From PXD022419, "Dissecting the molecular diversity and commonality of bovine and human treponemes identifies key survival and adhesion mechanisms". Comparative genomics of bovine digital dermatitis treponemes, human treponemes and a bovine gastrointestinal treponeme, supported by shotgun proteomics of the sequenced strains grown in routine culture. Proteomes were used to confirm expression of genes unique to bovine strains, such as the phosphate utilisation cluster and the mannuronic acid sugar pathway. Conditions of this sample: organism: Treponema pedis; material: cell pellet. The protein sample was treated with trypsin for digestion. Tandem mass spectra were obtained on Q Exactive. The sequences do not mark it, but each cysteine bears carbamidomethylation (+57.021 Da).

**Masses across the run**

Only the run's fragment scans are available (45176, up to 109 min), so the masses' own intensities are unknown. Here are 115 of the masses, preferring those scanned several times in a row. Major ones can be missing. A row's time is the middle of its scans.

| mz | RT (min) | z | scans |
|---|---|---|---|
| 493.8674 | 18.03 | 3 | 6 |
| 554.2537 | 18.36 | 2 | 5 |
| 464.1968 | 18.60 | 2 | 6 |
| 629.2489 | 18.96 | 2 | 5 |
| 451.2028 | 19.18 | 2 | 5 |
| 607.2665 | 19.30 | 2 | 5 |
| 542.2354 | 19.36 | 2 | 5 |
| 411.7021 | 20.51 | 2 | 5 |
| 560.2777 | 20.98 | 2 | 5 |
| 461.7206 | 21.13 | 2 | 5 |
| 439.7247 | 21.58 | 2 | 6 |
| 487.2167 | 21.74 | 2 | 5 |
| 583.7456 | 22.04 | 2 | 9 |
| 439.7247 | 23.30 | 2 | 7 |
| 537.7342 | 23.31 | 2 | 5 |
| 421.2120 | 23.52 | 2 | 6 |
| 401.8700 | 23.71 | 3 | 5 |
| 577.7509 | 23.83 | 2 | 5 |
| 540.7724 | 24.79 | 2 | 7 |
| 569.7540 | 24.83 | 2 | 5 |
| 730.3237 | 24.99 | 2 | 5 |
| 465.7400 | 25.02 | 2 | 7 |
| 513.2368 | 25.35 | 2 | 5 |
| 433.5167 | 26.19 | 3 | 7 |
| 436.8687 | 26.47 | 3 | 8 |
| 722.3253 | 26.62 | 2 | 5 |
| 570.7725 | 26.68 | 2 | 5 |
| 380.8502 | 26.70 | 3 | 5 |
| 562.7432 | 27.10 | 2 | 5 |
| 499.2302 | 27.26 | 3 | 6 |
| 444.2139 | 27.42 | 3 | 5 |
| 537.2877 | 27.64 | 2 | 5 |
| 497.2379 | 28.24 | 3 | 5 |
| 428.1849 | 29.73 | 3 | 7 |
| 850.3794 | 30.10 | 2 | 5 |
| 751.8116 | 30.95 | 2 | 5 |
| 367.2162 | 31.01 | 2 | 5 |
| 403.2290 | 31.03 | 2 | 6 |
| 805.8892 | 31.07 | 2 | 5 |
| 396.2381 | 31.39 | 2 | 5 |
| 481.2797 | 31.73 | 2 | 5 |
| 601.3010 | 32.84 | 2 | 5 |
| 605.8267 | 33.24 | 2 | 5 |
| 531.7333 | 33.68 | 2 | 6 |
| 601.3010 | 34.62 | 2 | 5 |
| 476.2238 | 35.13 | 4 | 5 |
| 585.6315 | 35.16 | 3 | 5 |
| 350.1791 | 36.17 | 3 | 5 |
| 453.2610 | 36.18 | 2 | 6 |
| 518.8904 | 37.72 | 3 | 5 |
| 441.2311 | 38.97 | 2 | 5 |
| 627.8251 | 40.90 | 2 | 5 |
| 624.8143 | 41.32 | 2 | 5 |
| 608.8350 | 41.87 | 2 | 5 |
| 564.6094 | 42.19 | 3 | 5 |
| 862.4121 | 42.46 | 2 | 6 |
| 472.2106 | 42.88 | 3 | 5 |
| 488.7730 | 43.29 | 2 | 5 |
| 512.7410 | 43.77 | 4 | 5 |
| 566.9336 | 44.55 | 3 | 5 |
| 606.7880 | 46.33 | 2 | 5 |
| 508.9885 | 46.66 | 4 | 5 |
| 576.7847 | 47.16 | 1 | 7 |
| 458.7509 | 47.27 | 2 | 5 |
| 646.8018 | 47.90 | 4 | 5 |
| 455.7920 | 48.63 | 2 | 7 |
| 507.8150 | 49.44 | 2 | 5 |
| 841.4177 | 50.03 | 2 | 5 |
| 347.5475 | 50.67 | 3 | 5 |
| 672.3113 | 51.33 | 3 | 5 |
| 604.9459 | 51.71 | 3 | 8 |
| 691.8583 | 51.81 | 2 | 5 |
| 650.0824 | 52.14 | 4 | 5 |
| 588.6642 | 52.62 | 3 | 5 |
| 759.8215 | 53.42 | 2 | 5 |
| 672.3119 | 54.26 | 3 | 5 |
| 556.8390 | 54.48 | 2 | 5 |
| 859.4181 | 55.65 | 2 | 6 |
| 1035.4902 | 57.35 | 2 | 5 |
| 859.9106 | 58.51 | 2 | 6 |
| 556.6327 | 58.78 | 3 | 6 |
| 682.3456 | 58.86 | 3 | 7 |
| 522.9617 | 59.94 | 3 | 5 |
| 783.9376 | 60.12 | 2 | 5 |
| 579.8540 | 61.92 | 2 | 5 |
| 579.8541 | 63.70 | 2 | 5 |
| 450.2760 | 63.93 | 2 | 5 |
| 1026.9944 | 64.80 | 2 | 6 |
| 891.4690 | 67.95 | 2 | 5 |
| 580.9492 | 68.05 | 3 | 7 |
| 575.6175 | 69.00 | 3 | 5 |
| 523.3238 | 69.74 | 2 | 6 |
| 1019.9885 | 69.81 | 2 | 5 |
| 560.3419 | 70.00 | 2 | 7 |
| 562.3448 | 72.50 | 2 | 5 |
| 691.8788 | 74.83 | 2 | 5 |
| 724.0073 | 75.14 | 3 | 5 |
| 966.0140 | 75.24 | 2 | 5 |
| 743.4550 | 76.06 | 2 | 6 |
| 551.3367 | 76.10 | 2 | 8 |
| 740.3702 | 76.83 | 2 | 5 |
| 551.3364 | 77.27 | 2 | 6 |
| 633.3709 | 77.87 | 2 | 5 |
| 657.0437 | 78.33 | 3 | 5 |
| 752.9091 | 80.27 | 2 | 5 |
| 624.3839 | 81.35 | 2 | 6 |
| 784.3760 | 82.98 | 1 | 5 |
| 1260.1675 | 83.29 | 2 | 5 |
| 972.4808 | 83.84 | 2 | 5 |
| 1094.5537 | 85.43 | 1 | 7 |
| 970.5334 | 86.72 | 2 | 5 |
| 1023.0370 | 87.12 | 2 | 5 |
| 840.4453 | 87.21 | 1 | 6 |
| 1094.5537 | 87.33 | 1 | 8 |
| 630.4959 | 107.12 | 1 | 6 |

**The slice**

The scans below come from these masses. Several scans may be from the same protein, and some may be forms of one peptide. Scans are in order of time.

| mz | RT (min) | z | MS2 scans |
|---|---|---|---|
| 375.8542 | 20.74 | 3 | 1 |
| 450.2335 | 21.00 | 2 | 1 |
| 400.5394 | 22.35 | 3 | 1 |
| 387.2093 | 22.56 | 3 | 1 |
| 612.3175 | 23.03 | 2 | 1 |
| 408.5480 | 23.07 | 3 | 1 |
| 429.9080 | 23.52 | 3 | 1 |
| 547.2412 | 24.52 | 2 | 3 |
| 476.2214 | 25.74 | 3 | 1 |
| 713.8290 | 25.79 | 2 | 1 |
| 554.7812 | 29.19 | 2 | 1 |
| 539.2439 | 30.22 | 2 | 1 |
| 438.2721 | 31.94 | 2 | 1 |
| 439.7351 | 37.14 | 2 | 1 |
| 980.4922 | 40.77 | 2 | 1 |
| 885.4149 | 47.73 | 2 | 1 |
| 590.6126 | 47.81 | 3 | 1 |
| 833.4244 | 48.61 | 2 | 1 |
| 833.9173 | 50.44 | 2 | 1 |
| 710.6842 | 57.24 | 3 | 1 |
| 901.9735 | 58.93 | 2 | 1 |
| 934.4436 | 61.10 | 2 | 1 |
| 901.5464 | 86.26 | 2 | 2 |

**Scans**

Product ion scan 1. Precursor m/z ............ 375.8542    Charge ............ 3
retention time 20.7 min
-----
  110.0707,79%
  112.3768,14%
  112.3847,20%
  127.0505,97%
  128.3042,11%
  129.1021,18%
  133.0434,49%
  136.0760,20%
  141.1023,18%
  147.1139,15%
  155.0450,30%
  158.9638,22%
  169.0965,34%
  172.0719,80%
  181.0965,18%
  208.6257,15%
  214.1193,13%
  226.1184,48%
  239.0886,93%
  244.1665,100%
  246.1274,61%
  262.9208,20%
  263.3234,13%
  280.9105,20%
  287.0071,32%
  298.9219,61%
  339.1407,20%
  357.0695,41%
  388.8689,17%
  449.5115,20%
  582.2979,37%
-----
Leading candidate: GNVCLNSHPK
Posterior probability: 90%
Other contenders: none close
Protein: Trans-2-enoyl-CoA reductase [NADH] (fabV, S5ZPF0, Treponema pedis)
Annotated peaks:
| m/z | ion |
|---|---|
| 147.1139 | y1 |
| 244.1665 | y2 |
| 582.2979 | y5 |
| 172.0719 | b2 |
| 129.1021 | y1-H2O |
| 226.1184 | y4-NH3(2+) |
| 155.0450 | b2-NH3 |
| 339.1407 | int NSH |
| 110.0707 | immonium H |
| 133.0434 | immonium C(cam) |

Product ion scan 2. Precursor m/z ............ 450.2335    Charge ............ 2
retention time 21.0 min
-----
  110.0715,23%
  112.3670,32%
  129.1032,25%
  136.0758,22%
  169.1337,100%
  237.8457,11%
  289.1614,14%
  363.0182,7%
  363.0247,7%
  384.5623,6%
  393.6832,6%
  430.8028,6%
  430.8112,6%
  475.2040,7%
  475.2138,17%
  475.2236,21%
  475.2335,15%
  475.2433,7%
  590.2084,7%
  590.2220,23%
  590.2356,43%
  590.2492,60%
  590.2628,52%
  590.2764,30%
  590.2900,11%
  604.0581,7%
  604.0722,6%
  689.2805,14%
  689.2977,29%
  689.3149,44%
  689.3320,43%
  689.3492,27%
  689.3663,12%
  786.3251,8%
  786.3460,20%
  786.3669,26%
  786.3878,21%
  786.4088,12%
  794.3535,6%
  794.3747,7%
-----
Leading candidate: IPVDGENR
Posterior probability: 99%
Other contenders: none close
Protein: Trans-2-enoyl-CoA reductase [NADH] (fabV, S5ZPF0, Treponema pedis)
Annotated peaks:
| m/z | ion |
|---|---|
| 289.1614 | y2 |
| 475.2236 | y4 |
| 590.2492 | y5 |
| 689.3149 | y6 |
| 786.3669 | y7 |
| 393.6832 | y7(2+) |

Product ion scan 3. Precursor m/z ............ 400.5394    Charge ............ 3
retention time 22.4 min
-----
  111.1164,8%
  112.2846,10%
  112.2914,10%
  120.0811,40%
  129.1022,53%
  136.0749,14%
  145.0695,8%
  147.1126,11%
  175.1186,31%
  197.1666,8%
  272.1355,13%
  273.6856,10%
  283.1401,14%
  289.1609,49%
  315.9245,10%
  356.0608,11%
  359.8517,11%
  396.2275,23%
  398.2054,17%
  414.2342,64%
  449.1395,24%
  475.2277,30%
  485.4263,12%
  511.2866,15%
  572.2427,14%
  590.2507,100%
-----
Against scan 2, the neutral mass is about 300.14 Da heavier. Shared peaks include scan 2's y2, y4 and y5.
Leading candidate: DGKIPVDGENR
Posterior probability: 99%
Other contenders: none close
Protein: Trans-2-enoyl-CoA reductase [NADH] (fabV, S5ZPF0, Treponema pedis)
Annotated peaks:
| m/z | ion |
|---|---|
| 175.1186 | y1 |
| 289.1609 | y2 |
| 475.2277 | y4 |
| 590.2507 | y5 |
| 414.2342 | b4 |
| 511.2866 | b5 |
| 272.1355 | y2-NH3 |
| 572.2427 | y5-H2O |
| 283.1401 | b3-H2O |
| 396.2275 | b4-H2O |

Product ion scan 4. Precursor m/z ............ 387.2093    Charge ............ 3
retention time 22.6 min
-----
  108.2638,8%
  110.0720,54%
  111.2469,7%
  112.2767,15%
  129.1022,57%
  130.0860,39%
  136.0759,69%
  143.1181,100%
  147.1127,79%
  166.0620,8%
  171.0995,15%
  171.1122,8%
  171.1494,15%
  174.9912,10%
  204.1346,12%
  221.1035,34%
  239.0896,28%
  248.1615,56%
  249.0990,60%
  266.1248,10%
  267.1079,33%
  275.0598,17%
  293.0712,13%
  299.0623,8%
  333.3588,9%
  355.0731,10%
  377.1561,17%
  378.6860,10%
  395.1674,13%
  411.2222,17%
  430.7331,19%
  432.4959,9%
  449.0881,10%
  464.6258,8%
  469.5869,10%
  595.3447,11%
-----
Leading candidate: AVEHQIAYTK
Posterior probability: 95%
Other contenders: none close
Protein: Trans-2-enoyl-CoA reductase [NADH] (fabV, S5ZPF0, Treponema pedis)
Annotated peaks:
| m/z | ion |
|---|---|
| 147.1127 | y1 |
| 248.1615 | y2 |
| 411.2222 | y3 |
| 595.3447 | y5 |
| 430.7331 | y7(2+) |
| 171.1122 | b2 |
| 129.1022 | y1-H2O |
| 130.0860 | y1-NH3 |
| 143.1181 | a2 |
| 249.0990 | int EH-H2O |
| 266.1248 | int HQ |
| 267.1079 | int EH |
| 377.1561 | int EHQ-H2O |
| 395.1674 | int EHQ |
| 110.0720 | immonium H |
| 136.0759 | immonium Y |

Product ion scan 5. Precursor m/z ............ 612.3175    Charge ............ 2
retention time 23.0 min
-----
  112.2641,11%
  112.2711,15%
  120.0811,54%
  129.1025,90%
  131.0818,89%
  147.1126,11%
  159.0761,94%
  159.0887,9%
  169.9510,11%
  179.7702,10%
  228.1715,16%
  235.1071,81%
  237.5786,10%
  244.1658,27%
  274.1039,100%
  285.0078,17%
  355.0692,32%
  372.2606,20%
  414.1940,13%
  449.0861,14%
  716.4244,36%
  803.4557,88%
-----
Leading candidate: SADFSSGTVKPK
Posterior probability: 99%
Other contenders: none close
Protein: Trans-2-enoyl-CoA reductase [NADH] (fabV, S5ZPF0, Treponema pedis)
Annotated peaks:
| m/z | ion |
|---|---|
| 147.1126 | y1 |
| 244.1658 | y2 |
| 372.2606 | y3 |
| 716.4244 | y7 |
| 803.4557 | y8 |
| 159.0761 | b2 |
| 274.1039 | b3 |
| 129.1025 | y1-H2O |
| 131.0818 | a2 |
| 228.1715 | int VK |
| 235.1071 | int FS |
| 120.0811 | immonium F |

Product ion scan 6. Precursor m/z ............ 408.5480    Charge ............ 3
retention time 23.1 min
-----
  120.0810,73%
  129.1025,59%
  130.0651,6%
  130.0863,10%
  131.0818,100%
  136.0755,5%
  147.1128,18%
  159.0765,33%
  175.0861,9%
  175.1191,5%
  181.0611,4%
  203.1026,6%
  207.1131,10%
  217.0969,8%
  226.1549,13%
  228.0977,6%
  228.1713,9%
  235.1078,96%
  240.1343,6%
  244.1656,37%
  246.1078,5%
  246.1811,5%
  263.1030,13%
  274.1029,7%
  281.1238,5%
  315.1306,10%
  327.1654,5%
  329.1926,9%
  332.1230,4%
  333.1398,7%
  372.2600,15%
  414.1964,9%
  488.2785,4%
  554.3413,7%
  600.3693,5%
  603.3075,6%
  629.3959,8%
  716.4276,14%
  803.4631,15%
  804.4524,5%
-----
Same neutral mass as scan 5, in a different charge state and at about the same time. The peaks in common include that scan's b2, b3, y1, y2, y3, y7 and y8.
Leading candidate: SADFSSGTVKPK
Posterior probability: 99%
Other contenders: none close
Protein: Trans-2-enoyl-CoA reductase [NADH] (fabV, S5ZPF0, Treponema pedis)
Annotated peaks:
| m/z | ion |
|---|---|
| 147.1128 | y1 |
| 244.1656 | y2 |
| 372.2600 | y3 |
| 629.3959 | y6 |
| 716.4276 | y7 |
| 803.4631 | y8 |
| 159.0765 | b2 |
| 274.1029 | b3 |
| 129.1025 | y1-H2O |
| 130.0863 | y1-NH3 |
| 226.1549 | y2-H2O |
| 131.0818 | a2 |
| 246.1078 | a3 |
| 207.1131 | int FS-CO |
| 217.0969 | int FS-H2O |
| 228.1713 | int VK |
| 235.1078 | int FS |
| 263.1030 | int DF |
| 333.1398 | int SSGT |
| 120.0810 | immonium F |

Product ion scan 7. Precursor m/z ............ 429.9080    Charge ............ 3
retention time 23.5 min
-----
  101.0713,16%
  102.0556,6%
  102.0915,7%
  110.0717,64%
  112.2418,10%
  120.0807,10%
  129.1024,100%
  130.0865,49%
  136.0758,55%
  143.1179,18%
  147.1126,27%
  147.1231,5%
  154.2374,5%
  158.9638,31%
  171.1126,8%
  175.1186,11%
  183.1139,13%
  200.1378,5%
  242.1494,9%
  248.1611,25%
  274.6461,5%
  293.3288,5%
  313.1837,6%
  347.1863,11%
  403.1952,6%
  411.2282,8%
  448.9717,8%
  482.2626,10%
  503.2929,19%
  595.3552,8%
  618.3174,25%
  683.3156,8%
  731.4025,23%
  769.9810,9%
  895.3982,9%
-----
Relative to scan 4, this peptide measures about 128.10 Da heavier. Recurring here: that scan's y1, y2, y3 and y5.
Leading candidate: KAVEHQIAYTK
Posterior probability: 99%
Other contenders: none close
Protein: Trans-2-enoyl-CoA reductase [NADH] (fabV, S5ZPF0, Treponema pedis)
Annotated peaks:
| m/z | ion |
|---|---|
| 147.1126 | y1 |
| 248.1611 | y2 |
| 411.2282 | y3 |
| 482.2626 | y4 |
| 595.3552 | y5 |
| 200.1378 | b2 |
| 347.1863 | b6(2+) |
| 129.1024 | y1-H2O |
| 130.0865 | y1-NH3 |
| 183.1139 | b2-NH3 |
| 274.6461 | b5-NH3(2+) |
| 143.1179 | int AV-CO |
| 171.1126 | int AV |
| 242.1494 | int QI |
| 101.0713 | immonium Q |
| 102.0556 | immonium E |
| 110.0717 | immonium H |
| 136.0758 | immonium Y |

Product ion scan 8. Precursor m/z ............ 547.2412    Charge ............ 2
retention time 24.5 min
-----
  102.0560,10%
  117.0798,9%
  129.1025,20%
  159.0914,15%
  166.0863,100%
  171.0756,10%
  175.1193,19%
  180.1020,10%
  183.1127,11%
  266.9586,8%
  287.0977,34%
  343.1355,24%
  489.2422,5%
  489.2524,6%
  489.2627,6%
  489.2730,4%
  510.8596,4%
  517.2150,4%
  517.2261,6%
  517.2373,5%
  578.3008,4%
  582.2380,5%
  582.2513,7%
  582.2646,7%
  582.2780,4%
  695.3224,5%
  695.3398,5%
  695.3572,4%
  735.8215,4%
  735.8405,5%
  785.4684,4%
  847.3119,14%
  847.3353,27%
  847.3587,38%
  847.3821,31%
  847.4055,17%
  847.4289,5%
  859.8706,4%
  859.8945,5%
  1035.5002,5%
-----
Leading candidate: VM(ox)GGEDWQR
Posterior probability: 90%
Other contenders: none close
Protein: Trans-2-enoyl-CoA reductase [NADH] (fabV, S5ZPF0, Treponema pedis)
Annotated peaks:
| m/z | ion |
|---|---|
| 175.1193 | y1 |
| 489.2524 | y3 |
| 847.3587 | y7 |
| 183.1127 | b2-CH4SO |
| 102.0560 | immonium E |
| 159.0914 | immonium W |

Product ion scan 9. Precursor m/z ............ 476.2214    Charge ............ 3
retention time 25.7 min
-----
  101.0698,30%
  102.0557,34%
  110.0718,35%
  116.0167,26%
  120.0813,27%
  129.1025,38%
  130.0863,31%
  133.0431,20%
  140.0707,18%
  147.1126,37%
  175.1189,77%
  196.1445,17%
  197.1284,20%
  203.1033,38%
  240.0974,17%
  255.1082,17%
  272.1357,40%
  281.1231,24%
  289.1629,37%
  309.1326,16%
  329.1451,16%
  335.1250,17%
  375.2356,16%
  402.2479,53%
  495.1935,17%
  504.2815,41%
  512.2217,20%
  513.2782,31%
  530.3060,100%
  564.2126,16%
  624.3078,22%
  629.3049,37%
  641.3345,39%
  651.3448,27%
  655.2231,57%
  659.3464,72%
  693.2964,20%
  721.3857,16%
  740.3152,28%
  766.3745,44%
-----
Leading candidate: GNHEGCIEQINR
Posterior probability: 99%
Other contenders: none close
Protein: Trans-2-enoyl-CoA reductase [NADH] (fabV, S5ZPF0, Treponema pedis)
Annotated peaks:
| m/z | ion |
|---|---|
| 175.1189 | y1 |
| 289.1629 | y2 |
| 402.2479 | y3 |
| 530.3060 | y4 |
| 659.3464 | y5 |
| 309.1326 | b3 |
| 495.1935 | b5 |
| 655.2231 | b6 |
| 272.1357 | y2-NH3 |
| 513.2782 | y4-NH3 |
| 641.3345 | y5-H2O |
| 101.0698 | immonium Q |
| 102.0557 | immonium E |
| 110.0718 | immonium H |
| 133.0431 | immonium C(cam) |
Probably mixed in: ANDFETVR [z=2] - y3 375.2356, y4 504.2815, y5 651.3448, y6 766.3745

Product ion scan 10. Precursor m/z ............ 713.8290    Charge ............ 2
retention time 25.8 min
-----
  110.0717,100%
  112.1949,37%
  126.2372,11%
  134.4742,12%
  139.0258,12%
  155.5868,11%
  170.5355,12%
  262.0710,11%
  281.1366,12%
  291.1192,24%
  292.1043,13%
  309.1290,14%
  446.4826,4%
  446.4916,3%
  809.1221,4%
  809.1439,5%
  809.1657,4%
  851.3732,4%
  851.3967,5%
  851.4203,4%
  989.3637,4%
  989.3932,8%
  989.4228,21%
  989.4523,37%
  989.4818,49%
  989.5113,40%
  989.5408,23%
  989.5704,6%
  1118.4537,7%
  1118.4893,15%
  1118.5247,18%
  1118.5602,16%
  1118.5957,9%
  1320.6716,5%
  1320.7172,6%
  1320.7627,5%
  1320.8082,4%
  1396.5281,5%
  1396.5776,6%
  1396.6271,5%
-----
Leading candidate: GNHEGCIEQINR
Posterior probability: 60%
Other contenders: none close
Protein: Trans-2-enoyl-CoA reductase [NADH] (fabV, S5ZPF0, Treponema pedis), if the peptide is right
Annotated peaks:
| m/z | ion |
|---|---|
| 989.4818 | y8 |
| 1118.5247 | y9 |
| 309.1290 | b3 |
| 291.1192 | b3-H2O |
| 292.1043 | b3-NH3 |
| 281.1366 | a3 |
| 110.0717 | immonium H |

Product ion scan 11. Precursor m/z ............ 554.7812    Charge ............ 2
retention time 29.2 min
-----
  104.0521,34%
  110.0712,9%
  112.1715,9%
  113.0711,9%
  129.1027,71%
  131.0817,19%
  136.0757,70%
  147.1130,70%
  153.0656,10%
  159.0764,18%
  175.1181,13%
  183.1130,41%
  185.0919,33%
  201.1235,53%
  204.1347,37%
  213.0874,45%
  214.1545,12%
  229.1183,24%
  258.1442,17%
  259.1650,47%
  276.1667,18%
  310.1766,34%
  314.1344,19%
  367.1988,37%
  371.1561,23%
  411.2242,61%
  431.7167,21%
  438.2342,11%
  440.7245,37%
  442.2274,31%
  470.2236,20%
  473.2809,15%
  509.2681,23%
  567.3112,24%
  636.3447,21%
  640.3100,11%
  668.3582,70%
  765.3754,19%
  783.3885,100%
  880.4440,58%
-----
Leading candidate: IDPDTGVTYK
Posterior probability: 99%
Other contenders: none close
Protein: Trans-2-enoyl-CoA reductase [NADH] (fabV, S5ZPF0, Treponema pedis)
Annotated peaks:
| m/z | ion |
|---|---|
| 147.1130 | y1 |
| 310.1766 | y2 |
| 411.2242 | y3 |
| 567.3112 | y5 |
| 668.3582 | y6 |
| 783.3885 | y7 |
| 880.4440 | y8 |
| 440.7245 | y8(2+) |
| 229.1183 | b2 |
| 129.1027 | y1-H2O |
| 765.3754 | y7-H2O |
| 431.7167 | y8-H2O(2+) |
| 201.1235 | a2 |
| 131.0817 | int TG-CO |
| 159.0764 | int TG |
| 185.0919 | int DP-CO |
| 213.0874 | int DP |
| 258.1442 | int TGV |
| 314.1344 | int PDT |
| 371.1561 | int PDTG |
| 470.2236 | int PDTGV |
| 136.0757 | immonium Y |

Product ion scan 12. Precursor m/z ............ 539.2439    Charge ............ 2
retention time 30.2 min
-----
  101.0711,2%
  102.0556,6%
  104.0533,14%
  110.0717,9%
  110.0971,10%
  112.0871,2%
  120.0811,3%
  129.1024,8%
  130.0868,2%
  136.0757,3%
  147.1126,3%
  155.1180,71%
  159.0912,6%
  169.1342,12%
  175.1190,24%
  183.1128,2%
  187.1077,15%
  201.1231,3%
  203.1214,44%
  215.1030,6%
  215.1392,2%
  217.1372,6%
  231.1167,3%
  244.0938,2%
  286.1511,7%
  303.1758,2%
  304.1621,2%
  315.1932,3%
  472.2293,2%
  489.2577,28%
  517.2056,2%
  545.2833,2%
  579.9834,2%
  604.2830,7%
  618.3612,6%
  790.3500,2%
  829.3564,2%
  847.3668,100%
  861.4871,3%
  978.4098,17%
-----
Against scan 8, the neutral mass is about 15.99 Da lighter. The peaks in common include that scan's y1, y3 and y7.
Leading candidate: VMGGEDWQR
Posterior probability: 99%
Other contenders: none close
Protein: Trans-2-enoyl-CoA reductase [NADH] (fabV, S5ZPF0, Treponema pedis)
Annotated peaks:
| m/z | ion |
|---|---|
| 175.1190 | y1 |
| 303.1758 | y2 |
| 489.2577 | y3 |
| 604.2830 | y4 |
| 790.3500 | y6 |
| 847.3668 | y7 |
| 978.4098 | y8 |
| 231.1167 | b2 |
| 286.1511 | y2-NH3 |
| 472.2293 | y3-NH3 |
| 829.3564 | y7-H2O |
| 203.1214 | a2 |
| 244.0938 | int GGE |
| 101.0711 | immonium Q |
| 102.0556 | immonium E |
| 104.0533 | immonium M |
| 112.0871 | immonium R-NH3 |
| 159.0912 | immonium W |

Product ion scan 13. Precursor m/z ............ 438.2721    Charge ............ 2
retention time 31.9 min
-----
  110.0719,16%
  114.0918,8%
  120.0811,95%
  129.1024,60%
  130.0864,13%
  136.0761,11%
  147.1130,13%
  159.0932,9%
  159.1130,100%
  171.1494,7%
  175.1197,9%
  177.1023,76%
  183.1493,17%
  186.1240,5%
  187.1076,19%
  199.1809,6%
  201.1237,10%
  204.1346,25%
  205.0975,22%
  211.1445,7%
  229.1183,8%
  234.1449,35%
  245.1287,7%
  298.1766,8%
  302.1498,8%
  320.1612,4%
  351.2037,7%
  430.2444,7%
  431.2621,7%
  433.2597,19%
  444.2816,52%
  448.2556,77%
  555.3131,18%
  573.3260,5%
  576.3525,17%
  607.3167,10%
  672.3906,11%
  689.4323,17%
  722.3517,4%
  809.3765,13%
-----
Leading candidate: SVLKPFGK
Posterior probability: 99%
Other contenders: none close
Protein: Trans-2-enoyl-CoA reductase [NADH] (fabV, S5ZPF0, Treponema pedis)
Annotated peaks:
| m/z | ion |
|---|---|
| 147.1130 | y1 |
| 204.1346 | y2 |
| 351.2037 | y3 |
| 448.2556 | y4 |
| 576.3525 | y5 |
| 689.4323 | y6 |
| 187.1076 | b2 |
| 129.1024 | y1-H2O |
| 130.0864 | y1-NH3 |
| 186.1240 | y2-H2O |
| 430.2444 | y4-H2O |
| 159.1130 | a2 |
| 177.1023 | int FG-CO |
| 205.0975 | int FG |
| 245.1287 | int PF |
| 302.1498 | int PFG |
| 120.0811 | immonium F |

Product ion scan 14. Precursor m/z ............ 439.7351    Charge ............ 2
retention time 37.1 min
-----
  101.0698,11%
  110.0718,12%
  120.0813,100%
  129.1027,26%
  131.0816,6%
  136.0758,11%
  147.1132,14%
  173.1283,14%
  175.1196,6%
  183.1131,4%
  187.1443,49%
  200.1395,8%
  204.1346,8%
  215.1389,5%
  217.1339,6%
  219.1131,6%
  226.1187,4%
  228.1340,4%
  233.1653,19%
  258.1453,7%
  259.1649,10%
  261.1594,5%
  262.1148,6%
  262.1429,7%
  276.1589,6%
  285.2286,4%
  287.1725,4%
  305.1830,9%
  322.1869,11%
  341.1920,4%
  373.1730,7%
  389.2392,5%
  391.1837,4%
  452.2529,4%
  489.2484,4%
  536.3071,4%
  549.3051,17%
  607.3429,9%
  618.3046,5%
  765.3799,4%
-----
Leading candidate: TLDPFTGK
Posterior probability: 95%
Other contenders: none close
Protein: Trans-2-enoyl-CoA reductase [NADH] (fabV, S5ZPF0, Treponema pedis)
Annotated peaks:
| m/z | ion |
|---|---|
| 147.1132 | y1 |
| 204.1346 | y2 |
| 305.1830 | y3 |
| 452.2529 | y4 |
| 549.3051 | y5 |
| 215.1389 | b2 |
| 129.1027 | y1-H2O |
| 287.1725 | y3-H2O |
| 187.1443 | a2 |
| 120.0813 | immonium F |

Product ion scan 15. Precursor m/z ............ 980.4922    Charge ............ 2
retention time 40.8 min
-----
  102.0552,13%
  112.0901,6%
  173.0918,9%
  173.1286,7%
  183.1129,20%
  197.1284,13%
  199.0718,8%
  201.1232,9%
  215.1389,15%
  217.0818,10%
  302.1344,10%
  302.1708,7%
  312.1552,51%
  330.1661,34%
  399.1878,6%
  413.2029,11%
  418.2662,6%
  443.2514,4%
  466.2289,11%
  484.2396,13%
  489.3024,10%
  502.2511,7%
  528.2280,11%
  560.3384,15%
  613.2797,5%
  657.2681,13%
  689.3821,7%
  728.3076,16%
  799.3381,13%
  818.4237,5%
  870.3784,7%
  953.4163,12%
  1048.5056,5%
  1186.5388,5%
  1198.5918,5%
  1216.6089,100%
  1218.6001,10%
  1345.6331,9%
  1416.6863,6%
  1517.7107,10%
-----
Leading candidate: LSEITAEPATEEEAAATVK
Posterior probability: 99%
Other contenders: none close
Protein: Trans-2-enoyl-CoA reductase [NADH] (fabV, S5ZPF0, Treponema pedis)
Annotated peaks:
| m/z | ion |
|---|---|
| 418.2662 | y4 |
| 489.3024 | y5 |
| 560.3384 | y6 |
| 689.3821 | y7 |
| 818.4237 | y8 |
| 1048.5056 | y10 |
| 1216.6089 | y12 |
| 1345.6331 | y13 |
| 1416.6863 | y14 |
| 201.1232 | b2 |
| 330.1661 | b3 |
| 443.2514 | b4 |
| 1198.5918 | y12-H2O |
| 183.1129 | b2-H2O |
| 312.1552 | b3-H2O |
| 173.1286 | a2 |
| 302.1708 | a3 |
| 173.0918 | int TA |
| 197.1284 | int IT-H2O |
| 199.0718 | int SE-H2O |
| 215.1389 | int IT |
| 217.0818 | int SE |
| 302.1344 | int TAE |
| 399.1878 | int TAEP |
| 528.2280 | int PATEE |
| 657.2681 | int PATEEE |
| 102.0552 | immonium E |

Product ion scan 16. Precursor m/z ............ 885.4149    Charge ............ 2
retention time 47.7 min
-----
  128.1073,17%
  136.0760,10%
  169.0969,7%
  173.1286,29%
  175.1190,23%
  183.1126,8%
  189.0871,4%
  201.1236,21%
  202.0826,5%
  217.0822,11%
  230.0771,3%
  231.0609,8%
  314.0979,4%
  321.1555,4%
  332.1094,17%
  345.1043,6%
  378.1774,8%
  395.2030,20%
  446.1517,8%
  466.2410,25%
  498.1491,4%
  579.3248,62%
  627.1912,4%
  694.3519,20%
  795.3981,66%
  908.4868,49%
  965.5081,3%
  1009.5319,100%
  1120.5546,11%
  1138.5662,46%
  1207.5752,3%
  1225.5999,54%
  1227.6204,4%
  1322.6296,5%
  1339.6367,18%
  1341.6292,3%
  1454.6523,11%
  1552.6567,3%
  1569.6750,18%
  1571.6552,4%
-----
Leading candidate: VTDDNSETLTDLAGYR
Posterior probability: 99%
Other contenders: none close
Protein: Trans-2-enoyl-CoA reductase [NADH] (fabV, S5ZPF0, Treponema pedis)
Annotated peaks:
| m/z | ion |
|---|---|
| 175.1190 | y1 |
| 395.2030 | y3 |
| 466.2410 | y4 |
| 579.3248 | y5 |
| 694.3519 | y6 |
| 795.3981 | y7 |
| 908.4868 | y8 |
| 1009.5319 | y9 |
| 1138.5662 | y10 |
| 1225.5999 | y11 |
| 1339.6367 | y12 |
| 201.1236 | b2 |
| 321.1555 | y2-NH3 |
| 378.1774 | y3-NH3 |
| 1120.5546 | y10-H2O |
| 1322.6296 | y12-NH3 |
| 1552.6567 | y14-NH3 |
| 183.1126 | b2-H2O |
| 173.1286 | a2 |
| 189.0871 | int TD-CO |
| 202.0826 | int NS |
| 217.0822 | int TD |
| 230.0771 | int DN |
| 231.0609 | int DD |
| 314.0979 | int TDD-H2O |
| 332.1094 | int TDD |
| 345.1043 | int DDN |
| 446.1517 | int TDDN |
| 136.0760 | immonium Y |

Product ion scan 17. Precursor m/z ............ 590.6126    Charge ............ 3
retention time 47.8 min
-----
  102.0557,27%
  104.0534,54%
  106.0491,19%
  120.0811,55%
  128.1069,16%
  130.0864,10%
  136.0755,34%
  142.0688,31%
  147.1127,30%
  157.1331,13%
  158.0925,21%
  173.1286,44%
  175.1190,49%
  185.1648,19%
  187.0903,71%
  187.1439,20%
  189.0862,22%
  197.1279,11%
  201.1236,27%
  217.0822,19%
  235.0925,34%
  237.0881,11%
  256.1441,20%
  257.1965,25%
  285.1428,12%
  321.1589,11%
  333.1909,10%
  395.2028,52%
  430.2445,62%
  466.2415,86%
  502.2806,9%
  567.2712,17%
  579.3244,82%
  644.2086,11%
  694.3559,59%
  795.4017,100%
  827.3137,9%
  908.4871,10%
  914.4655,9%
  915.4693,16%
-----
Same neutral mass as scan 16, in a different charge state and at about the same time. Shared peaks include that scan's b2, y1, y3, y4, y5, y6, y7 and y8.
Leading candidate: VTDDNSETLTDLAGYR
Posterior probability: 99%
Other contenders: none close
Protein: Trans-2-enoyl-CoA reductase [NADH] (fabV, S5ZPF0, Treponema pedis)
Annotated peaks:
| m/z | ion |
|---|---|
| 175.1190 | y1 |
| 395.2028 | y3 |
| 466.2415 | y4 |
| 579.3244 | y5 |
| 694.3559 | y6 |
| 795.4017 | y7 |
| 908.4871 | y8 |
| 201.1236 | b2 |
| 158.0925 | y1-NH3 |
| 321.1589 | y2-NH3 |
| 173.1286 | a2 |
| 189.0862 | int TD-CO |
| 217.0822 | int TD |
| 102.0557 | immonium E |
| 136.0755 | immonium Y |

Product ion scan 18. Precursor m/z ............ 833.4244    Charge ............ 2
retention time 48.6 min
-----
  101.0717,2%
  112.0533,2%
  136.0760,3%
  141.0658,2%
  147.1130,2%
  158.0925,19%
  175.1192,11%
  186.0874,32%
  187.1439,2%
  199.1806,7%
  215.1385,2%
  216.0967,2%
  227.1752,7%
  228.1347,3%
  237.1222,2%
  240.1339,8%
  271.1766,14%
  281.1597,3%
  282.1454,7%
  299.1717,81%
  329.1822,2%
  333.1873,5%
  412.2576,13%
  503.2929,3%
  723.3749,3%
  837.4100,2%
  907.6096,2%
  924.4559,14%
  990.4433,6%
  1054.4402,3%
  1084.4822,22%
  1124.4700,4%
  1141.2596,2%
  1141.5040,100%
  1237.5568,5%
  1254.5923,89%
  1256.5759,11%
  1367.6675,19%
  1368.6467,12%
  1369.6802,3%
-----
Leading candidate: NALILGCSNGYGLASR
Posterior probability: 99%
Other contenders: none close
Protein: Trans-2-enoyl-CoA reductase [NADH] (fabV, S5ZPF0, Treponema pedis)
Annotated peaks:
| m/z | ion |
|---|---|
| 175.1192 | y1 |
| 333.1873 | y3 |
| 503.2929 | y5 |
| 723.3749 | y7 |
| 837.4100 | y8 |
| 924.4559 | y9 |
| 1084.4822 | y10 |
| 1141.5040 | y11 |
| 1254.5923 | y12 |
| 1367.6675 | y13 |
| 186.0874 | b2 |
| 299.1717 | b3 |
| 412.2576 | b4 |
| 1124.4700 | y11-NH3 |
| 1237.5568 | y12-NH3 |
| 281.1597 | b3-H2O |
| 282.1454 | b3-NH3 |
| 158.0925 | a2 |
| 271.1766 | a3 |
| 199.1806 | int LI-CO |
| 227.1752 | int LI |
| 329.1822 | int GLAS |
| 136.0760 | immonium Y |

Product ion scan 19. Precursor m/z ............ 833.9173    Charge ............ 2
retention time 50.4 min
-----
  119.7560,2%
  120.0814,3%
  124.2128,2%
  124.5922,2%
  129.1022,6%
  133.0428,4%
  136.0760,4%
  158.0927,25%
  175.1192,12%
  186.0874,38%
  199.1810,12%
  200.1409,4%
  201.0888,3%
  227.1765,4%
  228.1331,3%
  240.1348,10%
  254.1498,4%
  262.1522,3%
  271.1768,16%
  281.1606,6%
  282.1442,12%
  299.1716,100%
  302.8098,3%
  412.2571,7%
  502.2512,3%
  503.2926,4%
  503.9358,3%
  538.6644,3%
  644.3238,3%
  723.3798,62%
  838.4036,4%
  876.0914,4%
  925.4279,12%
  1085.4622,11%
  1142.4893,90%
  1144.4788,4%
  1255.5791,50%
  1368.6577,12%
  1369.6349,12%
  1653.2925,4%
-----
Against scan 18, the neutral mass is about 0.99 Da heavier. Recurring here: that scan's b2, b3, b4, y1, y5 and y7. Shifted by that mass: that scan's y8 to 838.4036, y9 to 925.4279, y10 to 1085.4622, y11 to 1142.4893, y12 to 1255.5791.
Leading candidate: NALILGCSN(deam)GYGLASR
Posterior probability: 99%
Other contenders: none close
Protein: Trans-2-enoyl-CoA reductase [NADH] (fabV, S5ZPF0, Treponema pedis)
Annotated peaks:
| m/z | ion |
|---|---|
| 175.1192 | y1 |
| 262.1522 | y2 |
| 503.2926 | y5 |
| 723.3798 | y7 |
| 838.4036 | y8 |
| 925.4279 | y9 |
| 1085.4622 | y10 |
| 1142.4893 | y11 |
| 1255.5791 | y12 |
| 1368.6577 | y13 |
| 186.0874 | b2 |
| 299.1716 | b3 |
| 412.2571 | b4 |
| 281.1606 | b3-H2O |
| 282.1442 | b3-NH3 |
| 158.0927 | a2 |
| 271.1768 | a3 |
| 199.1810 | int LI-CO |
| 227.1765 | int LI |
| 133.0428 | immonium C(cam) |
| 136.0760 | immonium Y |

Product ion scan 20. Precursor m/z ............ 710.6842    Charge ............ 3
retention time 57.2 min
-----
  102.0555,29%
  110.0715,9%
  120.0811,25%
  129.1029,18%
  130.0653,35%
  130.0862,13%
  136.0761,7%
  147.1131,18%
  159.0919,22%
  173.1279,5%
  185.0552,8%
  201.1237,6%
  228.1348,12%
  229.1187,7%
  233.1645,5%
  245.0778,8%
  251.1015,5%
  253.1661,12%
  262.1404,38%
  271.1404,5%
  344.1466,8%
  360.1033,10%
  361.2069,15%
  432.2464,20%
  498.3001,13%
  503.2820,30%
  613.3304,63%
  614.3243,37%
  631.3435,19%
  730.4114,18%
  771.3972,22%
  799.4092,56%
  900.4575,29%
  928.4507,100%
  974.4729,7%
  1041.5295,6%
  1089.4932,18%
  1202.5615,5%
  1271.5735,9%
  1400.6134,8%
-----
Leading candidate: IRIDDWELDDEVQAAVDK
Posterior probability: 99%
Other contenders: none close
Protein: Trans-2-enoyl-CoA reductase [NADH] (fabV, S5ZPF0, Treponema pedis)
Annotated peaks:
| m/z | ion |
|---|---|
| 147.1131 | y1 |
| 262.1404 | y2 |
| 361.2069 | y3 |
| 432.2464 | y4 |
| 503.2820 | y5 |
| 631.3435 | y6 |
| 730.4114 | y7 |
| 974.4729 | y9 |
| 1089.4932 | y10 |
| 498.3001 | b4 |
| 613.3304 | b5 |
| 799.4092 | b6 |
| 928.4507 | b7 |
| 1041.5295 | b8 |
| 1271.5735 | b10 |
| 1400.6134 | b11 |
| 129.1029 | y1-H2O |
| 130.0862 | y1-NH3 |
| 614.3243 | y6-NH3 |
| 253.1661 | b2-NH3 |
| 900.4575 | a7 |
| 201.1237 | int ID-CO |
| 228.1348 | int VQ |
| 229.1187 | int ID |
| 245.0778 | int DE |
| 271.1404 | int QAA |
| 344.1466 | int IDD |
| 360.1033 | int DDE |
| 102.0555 | immonium E |
| 159.0919 | immonium W |

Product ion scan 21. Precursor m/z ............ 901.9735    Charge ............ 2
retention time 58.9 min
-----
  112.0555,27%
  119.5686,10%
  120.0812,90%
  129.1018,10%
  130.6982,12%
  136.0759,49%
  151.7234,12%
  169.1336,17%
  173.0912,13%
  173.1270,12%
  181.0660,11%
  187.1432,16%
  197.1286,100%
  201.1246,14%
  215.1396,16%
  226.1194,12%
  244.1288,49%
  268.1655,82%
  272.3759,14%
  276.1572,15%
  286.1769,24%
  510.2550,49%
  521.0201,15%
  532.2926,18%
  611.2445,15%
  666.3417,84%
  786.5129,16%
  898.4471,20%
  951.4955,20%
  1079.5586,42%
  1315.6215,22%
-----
Leading candidate: ITAAFGYGAATIGVSFEK
Posterior probability: 90%
Other contenders: none close
Protein: Trans-2-enoyl-CoA reductase [NADH] (fabV, S5ZPF0, Treponema pedis)
Annotated peaks:
| m/z | ion |
|---|---|
| 276.1572 | y2 |
| 510.2550 | y4 |
| 666.3417 | y6 |
| 951.4955 | y9 |
| 1079.5586 | y11 |
| 215.1396 | b2 |
| 286.1769 | b3 |
| 129.1018 | y1-H2O |
| 197.1286 | b2-H2O |
| 268.1655 | b3-H2O |
| 187.1432 | a2 |
| 173.0912 | int TA |
| 226.1194 | int TAA-H2O |
| 244.1288 | int TAA |
| 120.0812 | immonium F |
| 136.0759 | immonium Y |

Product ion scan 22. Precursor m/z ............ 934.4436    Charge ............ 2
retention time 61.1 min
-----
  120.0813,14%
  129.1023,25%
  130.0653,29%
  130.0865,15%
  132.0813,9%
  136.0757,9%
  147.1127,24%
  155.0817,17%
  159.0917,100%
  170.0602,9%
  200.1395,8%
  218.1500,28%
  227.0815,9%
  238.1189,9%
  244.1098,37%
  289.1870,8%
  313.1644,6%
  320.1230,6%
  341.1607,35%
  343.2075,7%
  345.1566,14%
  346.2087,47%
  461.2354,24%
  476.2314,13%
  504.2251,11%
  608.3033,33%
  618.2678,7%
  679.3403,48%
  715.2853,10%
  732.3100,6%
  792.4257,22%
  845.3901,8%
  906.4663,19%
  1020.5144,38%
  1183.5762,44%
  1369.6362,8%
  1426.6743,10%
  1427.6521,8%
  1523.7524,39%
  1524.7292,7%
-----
Leading candidate: WGTPGWYNNLAFDGAAK
Posterior probability: 99%
Other contenders: none close
Protein: Trans-2-enoyl-CoA reductase [NADH] (fabV, S5ZPF0, Treponema pedis)
Annotated peaks:
| m/z | ion |
|---|---|
| 147.1127 | y1 |
| 218.1500 | y2 |
| 289.1870 | y3 |
| 346.2087 | y4 |
| 461.2354 | y5 |
| 608.3033 | y6 |
| 679.3403 | y7 |
| 792.4257 | y8 |
| 906.4663 | y9 |
| 1020.5144 | y10 |
| 1183.5762 | y11 |
| 1426.6743 | y13 |
| 244.1098 | b2 |
| 345.1566 | b3 |
| 129.1023 | y1-H2O |
| 130.0865 | y1-NH3 |
| 200.1395 | y2-H2O |
| 155.0817 | int PG |
| 320.1230 | int FDG |
| 341.1607 | int PGW |
| 504.2251 | int PGWY |
| 618.2678 | int PGWYN |
| 732.3100 | int PGWYNN |
| 120.0813 | immonium F |
| 136.0757 | immonium Y |
| 159.0917 | immonium W |

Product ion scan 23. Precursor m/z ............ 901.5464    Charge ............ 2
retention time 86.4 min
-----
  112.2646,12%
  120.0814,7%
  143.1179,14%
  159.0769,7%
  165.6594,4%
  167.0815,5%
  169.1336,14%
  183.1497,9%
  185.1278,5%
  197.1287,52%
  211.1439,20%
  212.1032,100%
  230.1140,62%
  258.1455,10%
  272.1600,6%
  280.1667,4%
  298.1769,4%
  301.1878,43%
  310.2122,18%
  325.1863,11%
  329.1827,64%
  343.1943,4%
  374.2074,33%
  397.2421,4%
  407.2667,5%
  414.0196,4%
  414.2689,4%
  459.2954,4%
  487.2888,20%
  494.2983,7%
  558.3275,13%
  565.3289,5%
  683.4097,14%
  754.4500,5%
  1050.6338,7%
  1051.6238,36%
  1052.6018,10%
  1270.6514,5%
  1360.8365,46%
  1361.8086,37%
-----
Leading candidate: ASAVIPVIPLYLASLFK
Posterior probability: 99%
Other contenders: none close
Protein: Trans-2-enoyl-CoA reductase [NADH] (fabV, S5ZPF0, Treponema pedis)
Annotated peaks:
| m/z | ion |
|---|---|
| 407.2667 | y3 |
| 494.2983 | y4 |
| 1051.6238 | y9 |
| 1360.8365 | y12 |
| 159.0769 | b2 |
| 230.1140 | b3 |
| 329.1827 | b4 |
| 212.1032 | b3-H2O |
| 301.1878 | a4 |
| 169.1336 | int PV-CO |
| 183.1497 | int IP-CO |
| 185.1278 | int LA |
| 197.1287 | int PV |
| 211.1439 | int IP |
| 258.1455 | int SAV |
| 272.1600 | int LAS |
| 310.2122 | int VIP |
| 374.2074 | int PLY |
| 558.3275 | int PLYLA |
| 683.4097 | int PVIPLY |
| 120.0814 | immonium F |

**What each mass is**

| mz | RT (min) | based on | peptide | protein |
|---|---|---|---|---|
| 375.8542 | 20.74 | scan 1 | GNVCLNSHPK | fabV |
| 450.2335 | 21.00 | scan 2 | IPVDGENR | fabV |
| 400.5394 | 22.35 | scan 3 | DGKIPVDGENR | fabV |
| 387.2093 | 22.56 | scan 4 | AVEHQIAYTK | fabV |
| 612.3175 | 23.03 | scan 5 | SADFSSGTVKPK | fabV |
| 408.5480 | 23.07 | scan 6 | SADFSSGTVKPK | fabV |
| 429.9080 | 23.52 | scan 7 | KAVEHQIAYTK | fabV |
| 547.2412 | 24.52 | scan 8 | VM(ox)GGEDWQR | fabV |
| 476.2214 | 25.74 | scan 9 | GNHEGCIEQINR | fabV |
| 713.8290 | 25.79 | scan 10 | GNHEGCIEQINR (uncertain) | fabV, if the peptide is right |
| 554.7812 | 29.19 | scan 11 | IDPDTGVTYK | fabV |
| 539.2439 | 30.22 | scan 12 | VMGGEDWQR | fabV |
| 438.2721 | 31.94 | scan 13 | SVLKPFGK | fabV |
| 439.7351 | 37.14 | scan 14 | TLDPFTGK | fabV |
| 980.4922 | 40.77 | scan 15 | LSEITAEPATEEEAAATVK | fabV |
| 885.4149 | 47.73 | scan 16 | VTDDNSETLTDLAGYR | fabV |
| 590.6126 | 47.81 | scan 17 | VTDDNSETLTDLAGYR | fabV |
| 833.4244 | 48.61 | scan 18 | NALILGCSNGYGLASR | fabV |
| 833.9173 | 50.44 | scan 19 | NALILGCSN(deam)GYGLASR | fabV |
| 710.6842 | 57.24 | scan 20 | IRIDDWELDDEVQAAVDK | fabV |
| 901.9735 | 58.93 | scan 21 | ITAAFGYGAATIGVSFEK | fabV |
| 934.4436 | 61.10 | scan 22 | WGTPGWYNNLAFDGAAK | fabV |
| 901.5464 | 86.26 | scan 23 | ASAVIPVIPLYLASLFK | fabV |

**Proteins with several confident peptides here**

- Scans 1, 2, 3, 4, 5, 6, 7, 8, 9, 11, 12, 13, 14, 15, 16, 17, 18, 19, 20, 21, 22 and 23: 18 peptides of Trans-2-enoyl-CoA reductase [NADH] (fabV, S5ZPF0, Treponema pedis). These scans cover residues 9-18, 22-32, 35-80, 87-103, 149-166, 172-207, 281-297, 303-314, 324-352 and 357-372 of its 398 residues. Scan 10 may belong here too.